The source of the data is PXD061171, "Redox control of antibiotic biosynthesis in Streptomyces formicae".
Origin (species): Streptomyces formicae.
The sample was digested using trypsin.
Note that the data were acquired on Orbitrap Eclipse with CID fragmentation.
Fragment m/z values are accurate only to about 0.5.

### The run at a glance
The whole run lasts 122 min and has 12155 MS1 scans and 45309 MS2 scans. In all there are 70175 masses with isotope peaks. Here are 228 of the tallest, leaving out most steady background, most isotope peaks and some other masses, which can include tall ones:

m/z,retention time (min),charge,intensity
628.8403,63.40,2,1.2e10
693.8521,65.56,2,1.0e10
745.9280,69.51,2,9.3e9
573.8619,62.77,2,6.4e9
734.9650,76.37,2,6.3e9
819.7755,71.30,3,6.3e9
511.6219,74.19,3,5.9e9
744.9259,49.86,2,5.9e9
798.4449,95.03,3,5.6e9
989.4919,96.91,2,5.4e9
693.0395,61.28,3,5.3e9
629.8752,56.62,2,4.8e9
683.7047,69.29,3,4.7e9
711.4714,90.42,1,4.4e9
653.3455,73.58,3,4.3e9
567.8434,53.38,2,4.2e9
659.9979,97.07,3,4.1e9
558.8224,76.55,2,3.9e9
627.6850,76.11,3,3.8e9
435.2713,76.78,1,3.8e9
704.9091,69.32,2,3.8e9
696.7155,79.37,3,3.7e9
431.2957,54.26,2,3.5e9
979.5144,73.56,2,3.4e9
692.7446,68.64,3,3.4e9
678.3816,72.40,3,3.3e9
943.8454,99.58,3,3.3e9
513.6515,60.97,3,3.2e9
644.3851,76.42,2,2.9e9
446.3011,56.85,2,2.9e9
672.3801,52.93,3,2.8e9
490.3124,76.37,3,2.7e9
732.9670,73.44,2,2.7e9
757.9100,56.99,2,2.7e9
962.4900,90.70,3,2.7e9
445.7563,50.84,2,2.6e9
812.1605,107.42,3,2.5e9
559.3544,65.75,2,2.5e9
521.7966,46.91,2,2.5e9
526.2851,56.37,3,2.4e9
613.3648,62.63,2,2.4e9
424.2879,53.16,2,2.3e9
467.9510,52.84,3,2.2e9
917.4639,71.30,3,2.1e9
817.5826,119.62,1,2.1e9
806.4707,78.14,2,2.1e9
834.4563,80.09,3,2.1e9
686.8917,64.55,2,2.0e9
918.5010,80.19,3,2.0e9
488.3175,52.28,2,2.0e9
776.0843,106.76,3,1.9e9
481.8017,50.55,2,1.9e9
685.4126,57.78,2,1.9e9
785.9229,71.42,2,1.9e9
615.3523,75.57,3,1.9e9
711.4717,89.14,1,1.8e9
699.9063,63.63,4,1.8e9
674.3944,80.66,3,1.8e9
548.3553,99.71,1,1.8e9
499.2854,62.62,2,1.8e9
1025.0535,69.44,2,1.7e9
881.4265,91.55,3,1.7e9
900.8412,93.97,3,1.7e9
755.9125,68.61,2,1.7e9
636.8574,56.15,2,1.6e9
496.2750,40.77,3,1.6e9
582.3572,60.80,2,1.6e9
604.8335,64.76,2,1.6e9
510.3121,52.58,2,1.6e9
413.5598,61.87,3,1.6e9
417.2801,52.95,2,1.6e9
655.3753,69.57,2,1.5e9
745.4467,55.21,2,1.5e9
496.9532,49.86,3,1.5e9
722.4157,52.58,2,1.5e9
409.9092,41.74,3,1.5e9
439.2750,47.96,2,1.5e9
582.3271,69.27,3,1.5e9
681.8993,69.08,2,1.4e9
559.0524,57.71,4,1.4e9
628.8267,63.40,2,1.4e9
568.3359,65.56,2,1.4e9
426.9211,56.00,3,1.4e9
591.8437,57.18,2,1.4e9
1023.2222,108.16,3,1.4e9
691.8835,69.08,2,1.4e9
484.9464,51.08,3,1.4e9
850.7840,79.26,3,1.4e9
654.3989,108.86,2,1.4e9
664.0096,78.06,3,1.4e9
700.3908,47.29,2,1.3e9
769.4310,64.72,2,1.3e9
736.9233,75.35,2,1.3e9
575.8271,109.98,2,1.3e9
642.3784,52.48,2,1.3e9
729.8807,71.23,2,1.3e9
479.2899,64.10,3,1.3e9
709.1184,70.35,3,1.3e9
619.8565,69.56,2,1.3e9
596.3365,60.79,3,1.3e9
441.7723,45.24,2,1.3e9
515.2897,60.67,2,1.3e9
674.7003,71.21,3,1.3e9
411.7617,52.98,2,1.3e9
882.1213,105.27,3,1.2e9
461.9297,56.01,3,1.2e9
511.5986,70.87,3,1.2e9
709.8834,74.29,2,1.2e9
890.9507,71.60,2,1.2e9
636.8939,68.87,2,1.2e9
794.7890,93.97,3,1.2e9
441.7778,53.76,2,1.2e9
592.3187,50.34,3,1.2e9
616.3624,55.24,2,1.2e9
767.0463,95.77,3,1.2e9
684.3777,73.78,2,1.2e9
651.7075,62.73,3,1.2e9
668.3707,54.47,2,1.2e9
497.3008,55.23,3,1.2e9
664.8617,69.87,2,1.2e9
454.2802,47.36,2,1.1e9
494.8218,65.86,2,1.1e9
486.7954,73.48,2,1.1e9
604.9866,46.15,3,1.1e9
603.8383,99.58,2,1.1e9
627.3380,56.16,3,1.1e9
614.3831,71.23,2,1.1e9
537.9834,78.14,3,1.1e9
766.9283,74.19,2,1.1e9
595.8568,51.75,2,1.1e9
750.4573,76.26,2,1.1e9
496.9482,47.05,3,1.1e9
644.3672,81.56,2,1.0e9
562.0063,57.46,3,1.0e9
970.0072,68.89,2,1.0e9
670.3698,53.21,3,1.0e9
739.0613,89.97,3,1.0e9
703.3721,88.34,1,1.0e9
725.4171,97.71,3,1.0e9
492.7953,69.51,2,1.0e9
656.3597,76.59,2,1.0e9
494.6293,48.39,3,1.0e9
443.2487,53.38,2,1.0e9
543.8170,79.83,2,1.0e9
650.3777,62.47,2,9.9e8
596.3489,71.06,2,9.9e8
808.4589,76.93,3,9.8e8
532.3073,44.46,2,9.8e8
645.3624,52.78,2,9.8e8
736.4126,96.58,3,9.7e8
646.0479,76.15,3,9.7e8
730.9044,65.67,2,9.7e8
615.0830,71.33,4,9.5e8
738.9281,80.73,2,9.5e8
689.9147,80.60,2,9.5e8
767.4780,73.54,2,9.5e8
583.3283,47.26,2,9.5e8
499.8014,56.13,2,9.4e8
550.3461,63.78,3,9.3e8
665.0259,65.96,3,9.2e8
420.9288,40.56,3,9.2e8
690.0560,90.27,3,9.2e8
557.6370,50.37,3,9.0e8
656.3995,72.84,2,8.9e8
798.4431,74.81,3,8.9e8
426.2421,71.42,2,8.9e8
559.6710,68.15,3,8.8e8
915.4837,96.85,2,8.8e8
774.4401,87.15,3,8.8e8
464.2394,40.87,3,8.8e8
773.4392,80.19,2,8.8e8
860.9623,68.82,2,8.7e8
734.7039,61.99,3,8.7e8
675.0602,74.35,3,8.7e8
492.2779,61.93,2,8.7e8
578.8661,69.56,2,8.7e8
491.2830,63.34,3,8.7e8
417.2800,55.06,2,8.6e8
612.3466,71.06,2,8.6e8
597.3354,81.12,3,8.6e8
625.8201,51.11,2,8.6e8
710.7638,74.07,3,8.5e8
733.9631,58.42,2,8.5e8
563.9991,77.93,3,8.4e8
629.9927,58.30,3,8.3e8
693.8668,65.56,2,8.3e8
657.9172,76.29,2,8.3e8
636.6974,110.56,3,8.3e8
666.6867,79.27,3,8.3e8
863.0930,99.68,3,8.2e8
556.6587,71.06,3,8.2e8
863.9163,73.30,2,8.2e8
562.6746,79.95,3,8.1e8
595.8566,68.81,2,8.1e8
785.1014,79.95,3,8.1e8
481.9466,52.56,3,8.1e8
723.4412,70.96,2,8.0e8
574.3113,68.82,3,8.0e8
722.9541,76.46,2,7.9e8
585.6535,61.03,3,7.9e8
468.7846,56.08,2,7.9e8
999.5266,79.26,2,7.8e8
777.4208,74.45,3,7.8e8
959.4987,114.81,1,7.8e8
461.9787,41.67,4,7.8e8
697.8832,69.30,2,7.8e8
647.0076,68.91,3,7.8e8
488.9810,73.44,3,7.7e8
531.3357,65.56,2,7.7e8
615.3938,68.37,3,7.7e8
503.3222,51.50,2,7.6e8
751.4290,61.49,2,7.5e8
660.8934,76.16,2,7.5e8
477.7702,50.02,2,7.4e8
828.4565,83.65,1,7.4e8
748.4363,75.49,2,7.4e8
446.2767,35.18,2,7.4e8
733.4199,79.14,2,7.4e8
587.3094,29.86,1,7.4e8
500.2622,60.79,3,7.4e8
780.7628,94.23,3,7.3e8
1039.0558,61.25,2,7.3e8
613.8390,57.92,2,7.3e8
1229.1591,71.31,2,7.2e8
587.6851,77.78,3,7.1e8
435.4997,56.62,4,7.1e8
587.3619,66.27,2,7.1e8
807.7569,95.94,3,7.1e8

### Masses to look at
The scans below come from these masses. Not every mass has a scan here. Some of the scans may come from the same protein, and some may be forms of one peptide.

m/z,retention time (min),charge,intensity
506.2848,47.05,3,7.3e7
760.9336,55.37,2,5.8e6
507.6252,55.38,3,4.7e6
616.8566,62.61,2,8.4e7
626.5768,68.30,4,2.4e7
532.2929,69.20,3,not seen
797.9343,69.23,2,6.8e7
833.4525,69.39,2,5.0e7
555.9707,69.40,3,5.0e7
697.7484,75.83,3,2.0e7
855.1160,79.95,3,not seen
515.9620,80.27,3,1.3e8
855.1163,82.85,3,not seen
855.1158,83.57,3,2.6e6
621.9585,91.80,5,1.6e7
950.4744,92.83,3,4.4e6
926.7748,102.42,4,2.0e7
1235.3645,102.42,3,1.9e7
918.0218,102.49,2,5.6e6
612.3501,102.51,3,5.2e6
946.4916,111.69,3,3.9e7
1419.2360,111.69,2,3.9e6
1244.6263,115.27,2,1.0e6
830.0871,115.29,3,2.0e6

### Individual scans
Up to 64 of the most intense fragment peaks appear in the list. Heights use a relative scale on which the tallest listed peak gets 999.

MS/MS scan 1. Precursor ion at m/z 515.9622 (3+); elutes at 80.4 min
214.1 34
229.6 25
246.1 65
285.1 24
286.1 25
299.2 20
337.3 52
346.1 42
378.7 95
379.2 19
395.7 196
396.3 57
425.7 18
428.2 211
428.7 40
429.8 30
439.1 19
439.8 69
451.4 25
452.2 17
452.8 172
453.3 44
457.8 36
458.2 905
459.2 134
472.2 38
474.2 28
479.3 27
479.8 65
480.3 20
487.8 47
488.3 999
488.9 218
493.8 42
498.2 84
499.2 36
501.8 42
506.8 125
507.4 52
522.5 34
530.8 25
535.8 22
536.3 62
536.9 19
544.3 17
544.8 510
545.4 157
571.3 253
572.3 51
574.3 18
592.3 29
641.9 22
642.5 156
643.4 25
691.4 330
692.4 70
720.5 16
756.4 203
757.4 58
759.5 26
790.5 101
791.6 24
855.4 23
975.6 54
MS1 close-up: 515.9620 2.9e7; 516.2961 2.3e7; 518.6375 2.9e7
Possible sequences:
#1 (tmtpro)-WTVVNALPDAR [very strong]
Peak identities:
ion	m/z
b6++	488.3
y4	458.2
b7++	544.8
b3	691.4
y5	571.3
y8++	428.2
y7	756.4
b4++	395.7
b5++	452.8
y6	642.5
y4 isotope	459.2
b4	790.5
y7++	378.7
b3 isotope	692.4
y2	246.1
y7 isotope	757.4
b6	975.6
y5 isotope	572.3
b2	592.3
y4++	229.6
y5++	286.1
y6 isotope	643.4
b4 isotope	791.6
y8	855.4
b9-H2O++	641.9

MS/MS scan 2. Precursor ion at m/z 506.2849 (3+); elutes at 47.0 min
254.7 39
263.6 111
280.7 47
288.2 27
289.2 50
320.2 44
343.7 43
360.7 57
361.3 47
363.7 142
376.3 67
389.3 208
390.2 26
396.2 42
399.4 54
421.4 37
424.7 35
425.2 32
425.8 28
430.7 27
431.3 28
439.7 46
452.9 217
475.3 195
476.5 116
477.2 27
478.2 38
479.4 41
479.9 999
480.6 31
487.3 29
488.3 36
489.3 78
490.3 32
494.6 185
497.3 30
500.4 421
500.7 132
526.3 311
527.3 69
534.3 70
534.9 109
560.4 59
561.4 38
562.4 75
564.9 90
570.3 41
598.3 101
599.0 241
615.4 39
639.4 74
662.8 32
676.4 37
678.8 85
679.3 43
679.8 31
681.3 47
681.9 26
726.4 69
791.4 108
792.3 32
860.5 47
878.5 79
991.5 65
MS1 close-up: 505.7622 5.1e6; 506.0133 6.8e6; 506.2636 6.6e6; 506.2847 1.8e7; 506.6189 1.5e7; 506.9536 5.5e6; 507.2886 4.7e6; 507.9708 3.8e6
Possible sequences:
#1 (tmtpro)-AVSNDSIHTLR [very strong]
Peak identities:
ion	m/z
parent-H2O+++	500.4
y4	526.3
y3	389.3
b2	475.3
y6++	363.7
y4++	263.6
b5	791.4
b8++	564.9
b6	878.5
b3	562.4
y5	639.4
a3	534.3
y6	726.4
y4 isotope	527.3
b1	376.3
b7	991.5
b6-H2O	860.5
b6++	439.7
y5++	320.2
b5++	396.2
b9++	615.4
y8++	478.2
y7++	421.4
b4	676.4
b5 isotope	792.3
y2	288.2
y3 isotope	390.2

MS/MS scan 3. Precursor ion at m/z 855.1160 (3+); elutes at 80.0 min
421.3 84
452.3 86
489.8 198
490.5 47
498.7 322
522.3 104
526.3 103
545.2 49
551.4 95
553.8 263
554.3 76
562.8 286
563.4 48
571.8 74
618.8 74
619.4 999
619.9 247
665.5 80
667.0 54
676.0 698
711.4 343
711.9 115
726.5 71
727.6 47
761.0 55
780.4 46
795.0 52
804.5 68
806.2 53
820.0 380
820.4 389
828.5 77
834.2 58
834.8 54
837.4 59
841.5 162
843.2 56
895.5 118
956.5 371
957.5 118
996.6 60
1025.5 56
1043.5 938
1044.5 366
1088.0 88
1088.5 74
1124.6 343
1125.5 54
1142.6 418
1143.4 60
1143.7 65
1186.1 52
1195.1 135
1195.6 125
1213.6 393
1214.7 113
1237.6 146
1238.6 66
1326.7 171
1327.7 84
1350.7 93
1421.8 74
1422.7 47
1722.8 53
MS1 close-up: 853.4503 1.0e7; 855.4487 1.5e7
Relative to scan 2, the neutral mass is about 1046.49 Da heavier. Recurring here: that scan's y4, y6 and y7++. Shifted by that mass, divided by the ion's charge: that scan's b4 to 1722.8 (b13 here), b8++ to 1088.0 (b17++ here).
Possible sequences:
#1 (tmtpro)-FVNDDTQLLAVSN(deam)DSIHTLR [very strong]
Peak identities:
ion	m/z
b8++	619.4
y9	1043.5
b9++	676.0
y10	1142.6
y11	1213.6
y8	956.5
y9 isotope	1044.5
b10++	711.4
b7	1124.6
b6++	498.7
y10-H2O++ or b7++	562.8
y12	1326.7
y7	841.5
b8	1237.6
b19++	1195.1
y8 isotope	957.5
b5	895.5
y11 isotope	1214.7
y9++	522.3
y4	526.3
b2	551.4
b9	1350.7
b17++	1088.0
b1	452.3
y7++	421.3
y12 isotope	1327.7
b3	665.5
b10	1421.8
y10++	571.8
y6	726.5
b12++	804.5
b8 isotope	1238.6
b6	996.6
y10 isotope	1143.4
y9-H2O	1025.5
b11++	761.0
y15++	834.8
b13	1722.8
b4	780.4

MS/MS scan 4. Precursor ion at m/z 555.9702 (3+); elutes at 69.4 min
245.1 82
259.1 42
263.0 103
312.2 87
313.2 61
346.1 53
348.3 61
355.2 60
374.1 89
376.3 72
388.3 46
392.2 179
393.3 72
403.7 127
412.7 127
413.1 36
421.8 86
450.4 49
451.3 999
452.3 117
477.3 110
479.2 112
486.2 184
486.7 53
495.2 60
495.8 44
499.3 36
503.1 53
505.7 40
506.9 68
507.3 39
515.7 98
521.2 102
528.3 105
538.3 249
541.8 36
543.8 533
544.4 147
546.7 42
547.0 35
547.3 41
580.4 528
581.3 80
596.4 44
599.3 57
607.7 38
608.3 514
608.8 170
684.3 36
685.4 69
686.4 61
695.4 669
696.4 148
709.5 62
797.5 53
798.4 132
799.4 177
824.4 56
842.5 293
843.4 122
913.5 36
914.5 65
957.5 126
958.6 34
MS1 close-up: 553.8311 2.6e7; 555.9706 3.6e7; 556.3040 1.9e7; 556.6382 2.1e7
Possible sequences:
#1 (tmtpro)-AYGVFDEEK(tmtpro) [very strong]
Peak identities:
ion	m/z
y1	451.3
b4	695.4
b7++	543.8
y2	580.4
b8++	608.3
b5	842.5
y5++	486.2
b4 isotope	696.4
y4-H2O++	403.7
y4++ or b5-H2O++	412.7
b6	957.5
b5 isotope	843.4
y1 isotope	452.3
b6++	479.2
y5-H2O++	477.3
b5++	421.8
y2 isotope	581.3
b1	376.3
y3	709.5
y3++	355.2
b3	596.4
b6 isotope	958.6

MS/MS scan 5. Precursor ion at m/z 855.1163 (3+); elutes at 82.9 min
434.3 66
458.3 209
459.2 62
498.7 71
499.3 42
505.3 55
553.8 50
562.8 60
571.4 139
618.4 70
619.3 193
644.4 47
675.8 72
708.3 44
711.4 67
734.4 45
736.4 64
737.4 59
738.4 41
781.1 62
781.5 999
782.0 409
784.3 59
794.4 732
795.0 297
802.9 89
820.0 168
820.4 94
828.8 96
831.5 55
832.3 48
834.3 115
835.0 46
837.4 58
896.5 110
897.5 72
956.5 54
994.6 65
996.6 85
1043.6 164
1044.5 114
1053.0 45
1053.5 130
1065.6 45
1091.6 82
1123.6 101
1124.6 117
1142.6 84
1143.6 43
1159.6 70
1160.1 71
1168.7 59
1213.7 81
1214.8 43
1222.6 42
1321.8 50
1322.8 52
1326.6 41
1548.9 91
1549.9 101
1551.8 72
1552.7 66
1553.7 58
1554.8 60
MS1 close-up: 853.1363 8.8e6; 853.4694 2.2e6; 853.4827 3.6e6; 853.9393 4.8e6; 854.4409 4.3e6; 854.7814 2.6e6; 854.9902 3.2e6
The same precursor as scan 3, but 3 min later. Shared peaks include scan 3's b7, b8++, y8, y9, y10, y11, y12 and y15++.
Possible sequences:
#1 (tmtpro)-FVNDDTQLLAVSN(deam)DSIHTLR [moderate]
Peak identities:
ion	m/z
b8++	619.3
y9	1043.6
b7	1124.6
y9 isotope	1044.5
y14-H2O	1549.9
b6	996.6
y10	1142.6
y11	1213.7
y8	956.5
y15++	835.0
y10 isotope	1143.6
y11 isotope	1214.8
y12	1326.6

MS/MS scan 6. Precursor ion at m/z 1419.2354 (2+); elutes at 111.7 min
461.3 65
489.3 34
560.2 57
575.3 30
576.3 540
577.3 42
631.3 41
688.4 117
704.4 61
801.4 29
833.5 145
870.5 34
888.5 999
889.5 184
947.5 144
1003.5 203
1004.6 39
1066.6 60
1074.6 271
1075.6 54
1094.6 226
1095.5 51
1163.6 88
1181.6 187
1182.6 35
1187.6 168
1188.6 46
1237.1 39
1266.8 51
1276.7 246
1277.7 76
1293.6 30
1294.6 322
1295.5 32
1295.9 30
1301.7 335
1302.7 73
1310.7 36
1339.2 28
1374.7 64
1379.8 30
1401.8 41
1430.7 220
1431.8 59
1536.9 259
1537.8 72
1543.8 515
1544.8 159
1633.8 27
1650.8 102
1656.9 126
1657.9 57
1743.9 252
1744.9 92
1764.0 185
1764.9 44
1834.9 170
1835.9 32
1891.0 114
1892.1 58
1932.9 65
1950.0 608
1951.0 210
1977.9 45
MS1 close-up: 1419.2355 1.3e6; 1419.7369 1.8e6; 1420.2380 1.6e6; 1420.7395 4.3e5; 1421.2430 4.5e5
Possible sequences:
#1 (tmtpro)-GVN(deam)GAENFSIIENLADSLGAAVGASR [strong]
Peak identities:
ion	m/z
y10	888.5
b16	1950.0
b3	576.3
y16	1543.8
y14	1301.7
b10	1294.6
y12	1074.6
b12	1536.9
y18	1743.9
b10-H2O	1276.7
b8	1094.6
y15	1430.7
b16 isotope	1951.0
y11	1003.5
b9	1181.6
b14	1764.0
y10 isotope	889.5
b15	1834.9
y13	1187.6
y16 isotope	1544.8
b6	833.5
b7	947.5
y17	1656.9
y8	688.4
y19	1891.0
b13	1650.8
y18 isotope	1744.9
b9-H2O	1163.6
y14 isotope	1302.7
b12 isotope	1537.8
b16-NH3	1932.9
b2	461.3
b5	704.4
a8	1066.6
y15 isotope	1431.8
y19 isotope	1892.1
y17 isotope	1657.9
y6	560.2
y12 isotope	1075.6
a10	1266.8
b8 isotope	1095.5
y13 isotope	1188.6
b14 isotope	1764.9
b3 isotope	577.3
y7	631.3
y11 isotope	1004.6
b9 isotope	1182.6
y5	489.3
y10-H2O	870.5
b15 isotope	1835.9
b10 isotope	1295.5
a11	1379.8
y9	801.4
b13-NH3	1633.8

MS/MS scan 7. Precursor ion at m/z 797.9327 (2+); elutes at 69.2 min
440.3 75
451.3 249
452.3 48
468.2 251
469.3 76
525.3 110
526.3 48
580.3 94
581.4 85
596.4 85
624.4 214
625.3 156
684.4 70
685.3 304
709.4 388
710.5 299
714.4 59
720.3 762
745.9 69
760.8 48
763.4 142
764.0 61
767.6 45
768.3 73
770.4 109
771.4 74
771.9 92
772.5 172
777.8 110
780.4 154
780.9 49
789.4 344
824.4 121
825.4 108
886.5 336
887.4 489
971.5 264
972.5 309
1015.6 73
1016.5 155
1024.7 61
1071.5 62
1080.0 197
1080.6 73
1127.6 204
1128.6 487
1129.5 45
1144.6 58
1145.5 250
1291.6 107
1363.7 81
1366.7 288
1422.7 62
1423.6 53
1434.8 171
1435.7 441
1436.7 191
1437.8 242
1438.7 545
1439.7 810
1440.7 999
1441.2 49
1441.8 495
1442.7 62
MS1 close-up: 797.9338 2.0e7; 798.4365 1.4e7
Against scan 4, the neutral mass is about 71.04 Da lighter. Shared peaks include scan 4's y1, y2 and y3. Moved by the same mass: scan 4's b3 to 525.3 (b2 here), b4 to 624.4 (b3 here), b5 to 771.4 (b4 here), b6 to 886.5 (b5 here).
Possible sequences:
#1 (tmtpro)-YGVFDEEK(tmtpro) [very strong]
Peak identities:
ion	m/z
y3	709.4
parent-H2O++	789.4
b5	886.5
y5	971.5
b1	468.2
y1	451.3
b3	624.4
y7	1127.6
y4	824.4
b2	525.3
y2	580.3
a3	596.4
b1 isotope	469.3
a1	440.3
b4	771.4
b6	1015.6
b7	1144.6
y1 isotope	452.3
b2 isotope	526.3

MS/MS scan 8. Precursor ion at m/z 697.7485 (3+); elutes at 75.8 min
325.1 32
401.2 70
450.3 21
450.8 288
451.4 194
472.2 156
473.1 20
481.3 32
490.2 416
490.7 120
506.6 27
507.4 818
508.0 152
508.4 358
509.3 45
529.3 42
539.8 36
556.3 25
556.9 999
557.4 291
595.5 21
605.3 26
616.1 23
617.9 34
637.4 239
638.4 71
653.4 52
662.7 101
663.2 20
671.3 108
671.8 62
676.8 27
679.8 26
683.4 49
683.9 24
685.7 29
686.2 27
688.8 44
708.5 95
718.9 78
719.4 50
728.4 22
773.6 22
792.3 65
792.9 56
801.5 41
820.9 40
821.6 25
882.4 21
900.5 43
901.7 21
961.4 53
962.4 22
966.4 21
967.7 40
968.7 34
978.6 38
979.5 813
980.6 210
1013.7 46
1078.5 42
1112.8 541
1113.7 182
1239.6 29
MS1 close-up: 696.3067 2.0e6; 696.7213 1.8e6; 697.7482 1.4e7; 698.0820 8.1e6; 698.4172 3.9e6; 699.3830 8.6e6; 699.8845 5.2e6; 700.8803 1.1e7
Possible sequences:
#1 (tmtpro)-AVSPAAVLVPSSAEGK(tmtpro) [very strong]
Peak identities:
ion	m/z
b9++	556.9
b8++	507.4
y7	979.5
b9	1112.8
y7++	490.2
y2	508.4
b7++	450.8
y3	637.4
y7 isotope	980.6
y1	451.4
b9 isotope	1113.7
y4	708.5
y3 isotope	638.4
b8	1013.7
y2 isotope	509.3
y8	1078.5
b6	801.5
y8++	539.8
y6	882.4

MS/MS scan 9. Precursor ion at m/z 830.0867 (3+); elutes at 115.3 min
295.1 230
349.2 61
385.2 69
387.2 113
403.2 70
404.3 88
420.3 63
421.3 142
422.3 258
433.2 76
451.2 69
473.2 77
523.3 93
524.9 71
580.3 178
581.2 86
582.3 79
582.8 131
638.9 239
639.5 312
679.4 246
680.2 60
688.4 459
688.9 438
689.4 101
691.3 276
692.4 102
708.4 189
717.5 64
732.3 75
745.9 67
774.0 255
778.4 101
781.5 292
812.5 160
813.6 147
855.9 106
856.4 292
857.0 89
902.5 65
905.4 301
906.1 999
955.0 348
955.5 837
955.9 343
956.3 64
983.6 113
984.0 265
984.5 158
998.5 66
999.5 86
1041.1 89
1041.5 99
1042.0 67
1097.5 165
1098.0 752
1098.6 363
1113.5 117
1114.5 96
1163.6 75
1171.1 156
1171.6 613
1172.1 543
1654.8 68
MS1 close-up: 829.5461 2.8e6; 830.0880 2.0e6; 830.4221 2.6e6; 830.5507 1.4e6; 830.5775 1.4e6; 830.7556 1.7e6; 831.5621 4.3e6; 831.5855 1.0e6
Possible sequences:
#1 (tmtpro)-DAEAPIFDLVDYGVVGDLFE [strong]
Peak identities:
ion	m/z
b15++	955.5
b18++	1098.0
b19++	1171.6
b10++	688.4
b14++	905.4
b13++	856.4
b4	691.3
y6	679.4
b9++	638.9
y2	295.1
y5	580.3
y10	1113.5
b16++	983.6
b4 isotope	692.4
y7	778.4
y10 isotope	1114.5
y4	523.3
b17++	1041.1
y5 isotope	581.2
b2-H2O	473.2
b8	1163.6
b7++	524.9
b6++	451.2
b11++	745.9
y9	998.5
b1	420.3
y6 isotope	680.2

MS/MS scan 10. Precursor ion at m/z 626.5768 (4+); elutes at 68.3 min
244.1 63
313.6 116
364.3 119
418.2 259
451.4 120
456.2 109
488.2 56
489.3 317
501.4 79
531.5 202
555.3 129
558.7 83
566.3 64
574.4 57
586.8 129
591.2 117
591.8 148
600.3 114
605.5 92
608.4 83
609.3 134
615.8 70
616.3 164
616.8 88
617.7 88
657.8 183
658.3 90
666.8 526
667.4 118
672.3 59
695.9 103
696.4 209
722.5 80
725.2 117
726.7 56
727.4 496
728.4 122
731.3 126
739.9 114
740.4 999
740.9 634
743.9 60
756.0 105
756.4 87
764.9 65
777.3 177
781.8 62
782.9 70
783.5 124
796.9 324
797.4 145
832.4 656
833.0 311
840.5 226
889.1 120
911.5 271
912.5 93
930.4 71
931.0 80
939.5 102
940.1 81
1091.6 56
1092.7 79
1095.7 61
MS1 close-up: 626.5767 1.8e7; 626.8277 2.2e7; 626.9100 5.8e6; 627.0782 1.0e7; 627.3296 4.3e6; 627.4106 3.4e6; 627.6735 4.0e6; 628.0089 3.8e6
Possible sequences:
#1 (tmtpro)-RPGAEADDDTFIALTHASGVR [very strong]
Peak identities:
ion	m/z
b11++	740.4
b13++	832.4
b10++	666.8
y7	727.4
b12++	796.9
y5	489.3
y9	911.5
y4	418.2
y8	840.5
b17+++	696.4
b10-H2O++	657.8
b20+++	777.3
b9++	616.3
y6-NH3	609.3
b11-H2O++	731.3
y7 isotope	728.4
b14++	889.1
y7++	364.3
y6++	313.6
y9++	456.2
b15++	939.5
y9 isotope	912.5
b8++	558.7
b7++	501.4
b15-H2O++	930.4

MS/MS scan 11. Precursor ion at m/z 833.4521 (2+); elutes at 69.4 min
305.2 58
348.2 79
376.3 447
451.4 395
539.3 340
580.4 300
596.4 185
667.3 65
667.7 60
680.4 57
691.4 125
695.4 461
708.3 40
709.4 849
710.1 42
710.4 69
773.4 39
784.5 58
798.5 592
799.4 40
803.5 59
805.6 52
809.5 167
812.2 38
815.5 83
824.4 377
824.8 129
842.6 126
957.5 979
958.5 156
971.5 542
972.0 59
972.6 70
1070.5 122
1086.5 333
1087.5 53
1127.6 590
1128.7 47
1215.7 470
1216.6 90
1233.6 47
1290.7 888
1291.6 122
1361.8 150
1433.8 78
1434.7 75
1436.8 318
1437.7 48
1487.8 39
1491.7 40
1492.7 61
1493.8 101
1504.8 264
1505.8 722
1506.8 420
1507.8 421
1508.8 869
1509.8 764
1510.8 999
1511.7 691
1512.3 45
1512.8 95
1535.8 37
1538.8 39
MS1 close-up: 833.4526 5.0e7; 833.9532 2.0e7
The same neutral mass as scan 4, in a different charge state and at about the same time. Recurring here: that scan's b1, b3, b4, b5, b6, y1, y2 and y3.
Possible sequences:
#1 (tmtpro)-AYGVFDEEK(tmtpro) [very strong]
Peak identities:
ion	m/z
b6	957.5
y8	1290.7
y3	709.4
y7	1127.6
y5	971.5
b8	1215.7
b4	695.4
b1	376.3
y1	451.4
y4	824.4
b2	539.3
b7	1086.5
y2	580.4
b3	596.4
b6 isotope	958.5
b5	842.6
y3-H2O	691.4
y6	1070.5
y8 isotope	1291.6
b8 isotope	1216.6
a1	348.2
b7 isotope	1087.5
y7 isotope	1128.7

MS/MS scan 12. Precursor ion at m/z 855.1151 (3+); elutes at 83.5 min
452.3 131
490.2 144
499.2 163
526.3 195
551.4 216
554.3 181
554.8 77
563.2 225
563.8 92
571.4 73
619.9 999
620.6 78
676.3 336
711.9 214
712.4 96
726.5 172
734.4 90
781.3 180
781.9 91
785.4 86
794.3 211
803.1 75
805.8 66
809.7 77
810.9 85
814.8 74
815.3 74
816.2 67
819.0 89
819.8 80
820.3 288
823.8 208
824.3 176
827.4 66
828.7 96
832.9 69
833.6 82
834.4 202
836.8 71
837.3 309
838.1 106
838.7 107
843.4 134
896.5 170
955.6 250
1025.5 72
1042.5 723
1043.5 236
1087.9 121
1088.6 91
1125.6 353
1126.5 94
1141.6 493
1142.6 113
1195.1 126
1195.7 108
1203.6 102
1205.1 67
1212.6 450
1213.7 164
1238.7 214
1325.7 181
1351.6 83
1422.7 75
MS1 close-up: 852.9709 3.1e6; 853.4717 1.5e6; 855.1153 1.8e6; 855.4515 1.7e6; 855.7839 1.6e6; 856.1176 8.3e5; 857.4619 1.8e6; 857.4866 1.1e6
The same precursor as scan 3, but 4 min later. A modification may sit on another residue here, which would move the fragments between the two sites. Shared peaks include scan 3's b2, b9++, b17++, b19++, y4, y6, y10++ and y15++.
Possible sequences:
#1 (tmtpro)-FVN(deam)DDTQLLAVSNDSIHTLR [strong]
Peak identities:
ion	m/z
b8++	619.9
y9	1042.5
y10	1141.6
y11	1212.6
b7	1125.6
b9++	676.3
y8	955.6
y9 isotope	1043.5
b2	551.4
b8	1238.7
b10++	711.9
y15++	834.4
y4	526.3
y12	1325.7
b4	781.3
y6	726.5
b5	896.5
y11 isotope	1213.7
b1	452.3
b19++	1195.1
b17++	1087.9
y10 isotope	1142.6
b7 isotope	1126.5
b9	1351.6
b10	1422.7
y10++	571.4
y9-NH3	1025.5

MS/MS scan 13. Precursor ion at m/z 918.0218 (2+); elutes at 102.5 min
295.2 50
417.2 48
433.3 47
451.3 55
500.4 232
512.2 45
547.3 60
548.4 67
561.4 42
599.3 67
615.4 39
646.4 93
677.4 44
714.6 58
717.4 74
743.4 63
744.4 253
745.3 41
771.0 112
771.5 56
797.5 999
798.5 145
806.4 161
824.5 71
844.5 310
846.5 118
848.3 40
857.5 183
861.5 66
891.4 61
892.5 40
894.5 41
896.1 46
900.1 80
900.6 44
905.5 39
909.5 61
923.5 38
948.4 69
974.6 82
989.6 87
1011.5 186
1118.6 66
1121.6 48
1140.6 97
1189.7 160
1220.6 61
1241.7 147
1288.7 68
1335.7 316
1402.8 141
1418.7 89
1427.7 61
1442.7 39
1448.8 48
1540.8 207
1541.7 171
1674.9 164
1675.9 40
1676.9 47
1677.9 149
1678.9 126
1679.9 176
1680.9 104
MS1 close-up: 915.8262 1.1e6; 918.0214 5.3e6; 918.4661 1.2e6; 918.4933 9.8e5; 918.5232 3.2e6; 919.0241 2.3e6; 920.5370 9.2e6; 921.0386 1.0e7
Possible sequences:
#1 (tmtpro)-QNVAEQFVDILVR [very strong]
Peak identities:
ion	m/z
b9	1335.7
y7-NH3	844.5
y4	500.4
y10	1189.7
y12	1402.8
b5	846.5
b3	646.4
y8	989.6
b6	974.6
b4	717.4
y11	1288.7
y7	861.5
y9	1118.6
b8	1220.6
b2	547.3
y6	714.6
b10	1448.8
b7	1121.6
b1	433.3
y5	615.4

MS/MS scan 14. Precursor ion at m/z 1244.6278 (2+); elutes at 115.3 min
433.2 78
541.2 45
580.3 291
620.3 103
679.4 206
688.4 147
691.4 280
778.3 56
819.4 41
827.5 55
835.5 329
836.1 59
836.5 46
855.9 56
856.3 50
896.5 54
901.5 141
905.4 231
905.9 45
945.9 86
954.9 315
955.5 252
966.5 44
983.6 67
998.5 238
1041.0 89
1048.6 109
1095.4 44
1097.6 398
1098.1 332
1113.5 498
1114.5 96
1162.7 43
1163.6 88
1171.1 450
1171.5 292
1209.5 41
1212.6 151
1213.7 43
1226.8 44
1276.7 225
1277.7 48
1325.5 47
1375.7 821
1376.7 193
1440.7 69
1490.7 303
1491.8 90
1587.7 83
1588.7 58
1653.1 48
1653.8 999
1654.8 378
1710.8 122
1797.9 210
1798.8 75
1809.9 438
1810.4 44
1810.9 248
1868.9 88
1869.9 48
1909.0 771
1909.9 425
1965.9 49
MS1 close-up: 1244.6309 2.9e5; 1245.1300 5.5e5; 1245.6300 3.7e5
Same neutral mass as scan 9, in a different charge state and at about the same time. Recurring here: scan 9's b4, b8, y5, y6, y7, y9 and y10.
Possible sequences:
#1 (tmtpro)-DAEAPIFDLVDYGVVGDLFE [very strong]
Peak identities:
ion	m/z
b12	1653.8
b10	1375.7
b15	1909.0
y10	1113.5
b14	1809.9
b15 isotope	1909.9
b12 isotope	1654.8
y8	835.5
b11	1490.7
y5	580.3
b4	691.4
y9	998.5
b9	1276.7
y16	1797.9
y6	679.4
b10 isotope	1376.7
y11	1212.6
b6	901.5
b13	1710.8
b7	1048.6
b3	620.3
y10 isotope	1114.5
b11 isotope	1491.8
b8	1163.6
y17	1868.9
y14	1587.7
y16 isotope	1798.8
y13	1440.7
y14 isotope	1588.7
y7	778.3
b16	1965.9
b9 isotope	1277.7
y17 isotope	1869.9
y10-H2O	1095.4
y11 isotope	1213.7

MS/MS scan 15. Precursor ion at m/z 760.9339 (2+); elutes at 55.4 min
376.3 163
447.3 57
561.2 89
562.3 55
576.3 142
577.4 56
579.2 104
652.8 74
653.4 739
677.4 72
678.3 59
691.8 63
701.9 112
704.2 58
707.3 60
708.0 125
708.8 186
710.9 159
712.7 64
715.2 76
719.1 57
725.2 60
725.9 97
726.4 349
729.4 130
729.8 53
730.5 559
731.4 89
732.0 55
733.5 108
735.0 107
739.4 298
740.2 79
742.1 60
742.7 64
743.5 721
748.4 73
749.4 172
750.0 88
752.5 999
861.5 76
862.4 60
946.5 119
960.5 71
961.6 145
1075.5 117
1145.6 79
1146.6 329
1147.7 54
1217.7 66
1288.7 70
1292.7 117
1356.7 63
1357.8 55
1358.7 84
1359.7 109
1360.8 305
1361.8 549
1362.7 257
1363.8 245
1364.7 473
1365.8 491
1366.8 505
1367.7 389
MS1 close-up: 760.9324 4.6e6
Possible sequences:
#1 (tmtpro)-AAETALVTSRPT [very strong]
Peak identities:
ion	m/z
b5-H2O	730.5
b1	376.3
b3	576.3
b5-H2O isotope	731.4
y5	561.2
y11	1145.6
b6	861.5
b5	748.4
b4	677.4
b7	960.5
b2	447.3
b3 isotope	577.4

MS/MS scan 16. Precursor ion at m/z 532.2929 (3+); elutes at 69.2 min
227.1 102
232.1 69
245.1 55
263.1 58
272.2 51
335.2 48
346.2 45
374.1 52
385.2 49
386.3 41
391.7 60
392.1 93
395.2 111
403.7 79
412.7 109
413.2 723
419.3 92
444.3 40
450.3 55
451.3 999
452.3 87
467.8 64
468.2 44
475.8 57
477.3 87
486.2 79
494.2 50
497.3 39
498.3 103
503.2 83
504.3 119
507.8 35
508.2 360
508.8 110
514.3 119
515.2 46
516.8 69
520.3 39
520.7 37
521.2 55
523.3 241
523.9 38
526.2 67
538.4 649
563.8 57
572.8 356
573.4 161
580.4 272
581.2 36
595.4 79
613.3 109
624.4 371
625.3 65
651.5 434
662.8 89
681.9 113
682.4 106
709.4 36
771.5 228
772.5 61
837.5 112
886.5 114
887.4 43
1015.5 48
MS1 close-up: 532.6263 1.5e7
The same neutral mass as scan 7, in a different charge state and at about the same time. Shared peaks include that scan's b1, b3, b4, b5, b6, y1, y2 and y3.
Possible sequences:
#1 (tmtpro)-YGVFDEEK(tmtpro) [very strong]
Peak identities:
ion	m/z
y1	451.3
y4++	413.2
b3	624.4
b6++	508.2
b7++	572.8
y2	580.4
b4	771.5
b5	886.5
y1 isotope	452.3
y5-H2O++	477.3
y5++	486.2
b3 isotope	625.3
b4 isotope	772.5
b6	1015.5
b1	468.2
b5 isotope	887.4
a2	497.3
y3	709.4

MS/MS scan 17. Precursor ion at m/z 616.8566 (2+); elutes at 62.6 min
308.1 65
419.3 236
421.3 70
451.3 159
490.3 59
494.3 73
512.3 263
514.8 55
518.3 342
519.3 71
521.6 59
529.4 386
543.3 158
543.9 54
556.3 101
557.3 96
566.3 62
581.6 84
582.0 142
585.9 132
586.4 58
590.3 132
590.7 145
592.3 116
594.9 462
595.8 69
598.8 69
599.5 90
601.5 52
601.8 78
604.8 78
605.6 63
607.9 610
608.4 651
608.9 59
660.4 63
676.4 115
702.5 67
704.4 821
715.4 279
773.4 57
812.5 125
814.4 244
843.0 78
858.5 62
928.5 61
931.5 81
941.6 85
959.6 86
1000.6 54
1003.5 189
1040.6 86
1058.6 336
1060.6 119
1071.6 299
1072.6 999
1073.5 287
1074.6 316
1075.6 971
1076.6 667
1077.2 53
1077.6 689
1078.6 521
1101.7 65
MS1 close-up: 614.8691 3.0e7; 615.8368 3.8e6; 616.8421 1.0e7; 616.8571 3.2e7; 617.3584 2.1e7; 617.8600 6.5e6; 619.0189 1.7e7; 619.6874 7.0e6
Possible sequences:
#1 (tmtpro)-NVWPGTVR [very strong]
Peak identities:
ion	m/z
b3	704.4
parent-H2O++	607.9
y5	529.4
b2	518.3
b7	1058.6
y6	715.4
y5-NH3	512.3
y7	814.4
b1	419.3
a3	676.4
b6	959.6
b7-H2O	1040.6
b6-H2O	941.6
a6	931.5
b2 isotope	519.3
b5	858.5
a2	490.3
a4	773.4

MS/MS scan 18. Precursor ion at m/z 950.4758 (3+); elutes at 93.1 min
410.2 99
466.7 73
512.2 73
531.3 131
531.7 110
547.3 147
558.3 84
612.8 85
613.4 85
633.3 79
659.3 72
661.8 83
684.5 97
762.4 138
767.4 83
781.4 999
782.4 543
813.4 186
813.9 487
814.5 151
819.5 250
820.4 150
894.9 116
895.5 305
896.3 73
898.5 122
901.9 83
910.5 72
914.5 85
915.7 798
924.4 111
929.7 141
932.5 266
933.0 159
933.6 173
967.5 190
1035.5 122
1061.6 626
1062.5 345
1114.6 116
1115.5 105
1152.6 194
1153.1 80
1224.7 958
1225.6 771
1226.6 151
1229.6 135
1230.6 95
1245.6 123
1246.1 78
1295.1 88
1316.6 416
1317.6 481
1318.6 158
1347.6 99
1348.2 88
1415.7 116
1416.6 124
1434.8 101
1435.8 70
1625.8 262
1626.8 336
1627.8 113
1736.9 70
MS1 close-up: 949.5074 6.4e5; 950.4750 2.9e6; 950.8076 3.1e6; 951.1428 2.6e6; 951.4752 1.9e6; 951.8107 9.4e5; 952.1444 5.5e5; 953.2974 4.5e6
Possible sequences:
#1 (tmtpro)-AEQEGLEYPLVSDFWPHGEVSR [very strong]
Peak identities:
ion	m/z
y7	781.4
b8	1224.7
b8 isotope	1225.6
b7	1061.6
y7 isotope	782.4
y11	1316.6
b7 isotope	1062.5
b6	932.5
y14	1625.8
b5	819.5
b17++	1152.6
y8	967.5
y14++	813.4
b14-H2O++	933.0
b5 isotope	820.4
y5	547.3
b4	762.4
y10	1229.6
b7++	531.3
y12 isotope	1416.6
b15++ or y18-H2O++	1035.5
y9	1114.6
y12	1415.7
y15++	894.9
b10	1434.8
b5++	410.2
y6	684.5
y10 isotope	1230.6
b20++	1295.1
b8++	612.8
b6-H2O	914.5
b11++	767.4
b3	633.3
b10 isotope	1435.8

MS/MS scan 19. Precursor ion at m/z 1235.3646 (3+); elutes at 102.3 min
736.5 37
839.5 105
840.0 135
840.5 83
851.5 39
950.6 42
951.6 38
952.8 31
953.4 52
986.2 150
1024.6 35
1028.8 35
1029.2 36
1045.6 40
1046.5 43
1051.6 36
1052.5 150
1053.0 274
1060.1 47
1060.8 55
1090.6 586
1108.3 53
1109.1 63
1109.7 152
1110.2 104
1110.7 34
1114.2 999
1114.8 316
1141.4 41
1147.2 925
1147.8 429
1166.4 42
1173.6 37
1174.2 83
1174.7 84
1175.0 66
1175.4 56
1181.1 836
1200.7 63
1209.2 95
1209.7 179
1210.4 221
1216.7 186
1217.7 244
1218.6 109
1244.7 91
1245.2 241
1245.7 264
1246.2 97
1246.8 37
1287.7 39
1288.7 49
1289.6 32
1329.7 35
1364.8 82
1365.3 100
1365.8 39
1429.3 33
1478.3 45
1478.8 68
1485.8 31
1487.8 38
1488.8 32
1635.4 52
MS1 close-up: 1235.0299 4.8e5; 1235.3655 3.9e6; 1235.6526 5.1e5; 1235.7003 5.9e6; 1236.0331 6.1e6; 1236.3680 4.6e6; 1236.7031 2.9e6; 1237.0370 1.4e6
Possible sequences:
#1 (tmtpro)-VSSGTPVITVK(tmtpro)PNSAAVEAAPAAGAVEALAVTF [strong]
Peak identities:
ion	m/z
b10	1245.7
a10	1217.7
y13	1216.7
b19++	1209.7
b17++	1109.7
b11++	839.5
b20++	1244.7
b8	1045.6
y14	1287.7
y16	1487.8
b18++	1173.6
b5	736.5
y16 isotope	1488.8

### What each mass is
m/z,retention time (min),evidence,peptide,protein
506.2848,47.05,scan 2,(tmtpro)-AVSNDSIHTLR,Alkyl hydroperoxide reductase E (A0A291Q7J0)
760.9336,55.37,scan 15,(tmtpro)-AAETALVTSRPT,"Pyruvate oxidase [ubiquinone, cytochrome] (A0A291QIY2)"
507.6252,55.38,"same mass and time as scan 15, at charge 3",(tmtpro)-AAETALVTSRPT,"Pyruvate oxidase [ubiquinone, cytochrome] (A0A291QIY2)"
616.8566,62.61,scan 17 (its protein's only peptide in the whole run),(tmtpro)-NVWPGTVR,modB (rests on one peptide)
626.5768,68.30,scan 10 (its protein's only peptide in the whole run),(tmtpro)-RPGAEADDDTFIALTHASGVR,Myo-inositol 2-dehydrogenase (A0A291Q973) (rests on one peptide)
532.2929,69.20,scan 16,(tmtpro)-YGVFDEEK(tmtpro),Alkyl hydroperoxide reductase E (A0A291Q7J0)
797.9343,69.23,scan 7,(tmtpro)-YGVFDEEK(tmtpro),Alkyl hydroperoxide reductase E (A0A291Q7J0)
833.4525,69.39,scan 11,(tmtpro)-AYGVFDEEK(tmtpro),Alkyl hydroperoxide reductase E (A0A291Q7J0)
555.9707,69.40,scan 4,(tmtpro)-AYGVFDEEK(tmtpro),Alkyl hydroperoxide reductase E (A0A291Q7J0)
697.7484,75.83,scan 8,(tmtpro)-AVSPAAVLVPSSAEGK(tmtpro),"Electron transfer flavoprotein, alpha subunit (A0A291Q368)"
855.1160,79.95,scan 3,(tmtpro)-FVNDDTQLLAVSN(deam)DSIHTLR,Alkyl hydroperoxide reductase E (A0A291Q7J0)
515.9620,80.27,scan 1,(tmtpro)-WTVVNALPDAR,Alkyl hydroperoxide reductase E (A0A291Q7J0)
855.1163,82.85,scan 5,(tmtpro)-FVNDDTQLLAVSN(deam)DSIHTLR (uncertain),"Alkyl hydroperoxide reductase E (A0A291Q7J0), if the peptide is right"
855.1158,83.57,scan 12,(tmtpro)-FVN(deam)DDTQLLAVSNDSIHTLR,Alkyl hydroperoxide reductase E (A0A291Q7J0)
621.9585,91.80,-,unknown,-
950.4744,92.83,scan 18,(tmtpro)-AEQEGLEYPLVSDFWPHGEVSR,Alkyl hydroperoxide reductase E (A0A291Q7J0)
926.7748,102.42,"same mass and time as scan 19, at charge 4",(tmtpro)-VSSGTPVITVK(tmtpro)PNSAAVEAAPAAGAVEALAVTF,"Electron transfer flavoprotein, alpha subunit (A0A291Q368)"
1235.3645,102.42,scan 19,(tmtpro)-VSSGTPVITVK(tmtpro)PNSAAVEAAPAAGAVEALAVTF,"Electron transfer flavoprotein, alpha subunit (A0A291Q368)"
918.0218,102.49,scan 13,(tmtpro)-QNVAEQFVDILVR,"Pyruvate oxidase [ubiquinone, cytochrome] (A0A291QIY2)"
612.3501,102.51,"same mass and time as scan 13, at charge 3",(tmtpro)-QNVAEQFVDILVR,"Pyruvate oxidase [ubiquinone, cytochrome] (A0A291QIY2)"
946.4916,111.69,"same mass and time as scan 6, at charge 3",(tmtpro)-GVN(deam)GAENFSIIENLADSLGAAVGASR,"Electron transfer flavoprotein, alpha subunit (A0A291Q368)"
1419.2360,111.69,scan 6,(tmtpro)-GVN(deam)GAENFSIIENLADSLGAAVGASR,"Electron transfer flavoprotein, alpha subunit (A0A291Q368)"
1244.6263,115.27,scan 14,(tmtpro)-DAEAPIFDLVDYGVVGDLFE,"Electron transfer flavoprotein, alpha subunit (A0A291Q368)"
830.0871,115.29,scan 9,(tmtpro)-DAEAPIFDLVDYGVVGDLFE,"Electron transfer flavoprotein, alpha subunit (A0A291Q368)"

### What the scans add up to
- Scans 1, 2, 3, 4, 7, 11, 12, 16 and 18: 6 peptides of Alkyl hydroperoxide reductase E (KY5_2445c, A0A291Q7J0). These scans cover residues 63-82, 85-115 and 133-143 of its 155 residues. Scan 5 may belong here too.
- Scans 6, 8, 9, 14 and 19: 4 peptides of Electron transfer flavoprotein, alpha subunit (KY5_0896c, A0A291Q368). These scans cover residues 82-97, 142-174, 209-234 and 287-306 of its 320 residues.
- Scans 13 and 15: 2 peptides of Pyruvate oxidase [ubiquinone, cytochrome] (KY5_6387, A0A291QIY2). These scans cover residues 4-16 and 173-184 of its 580 residues.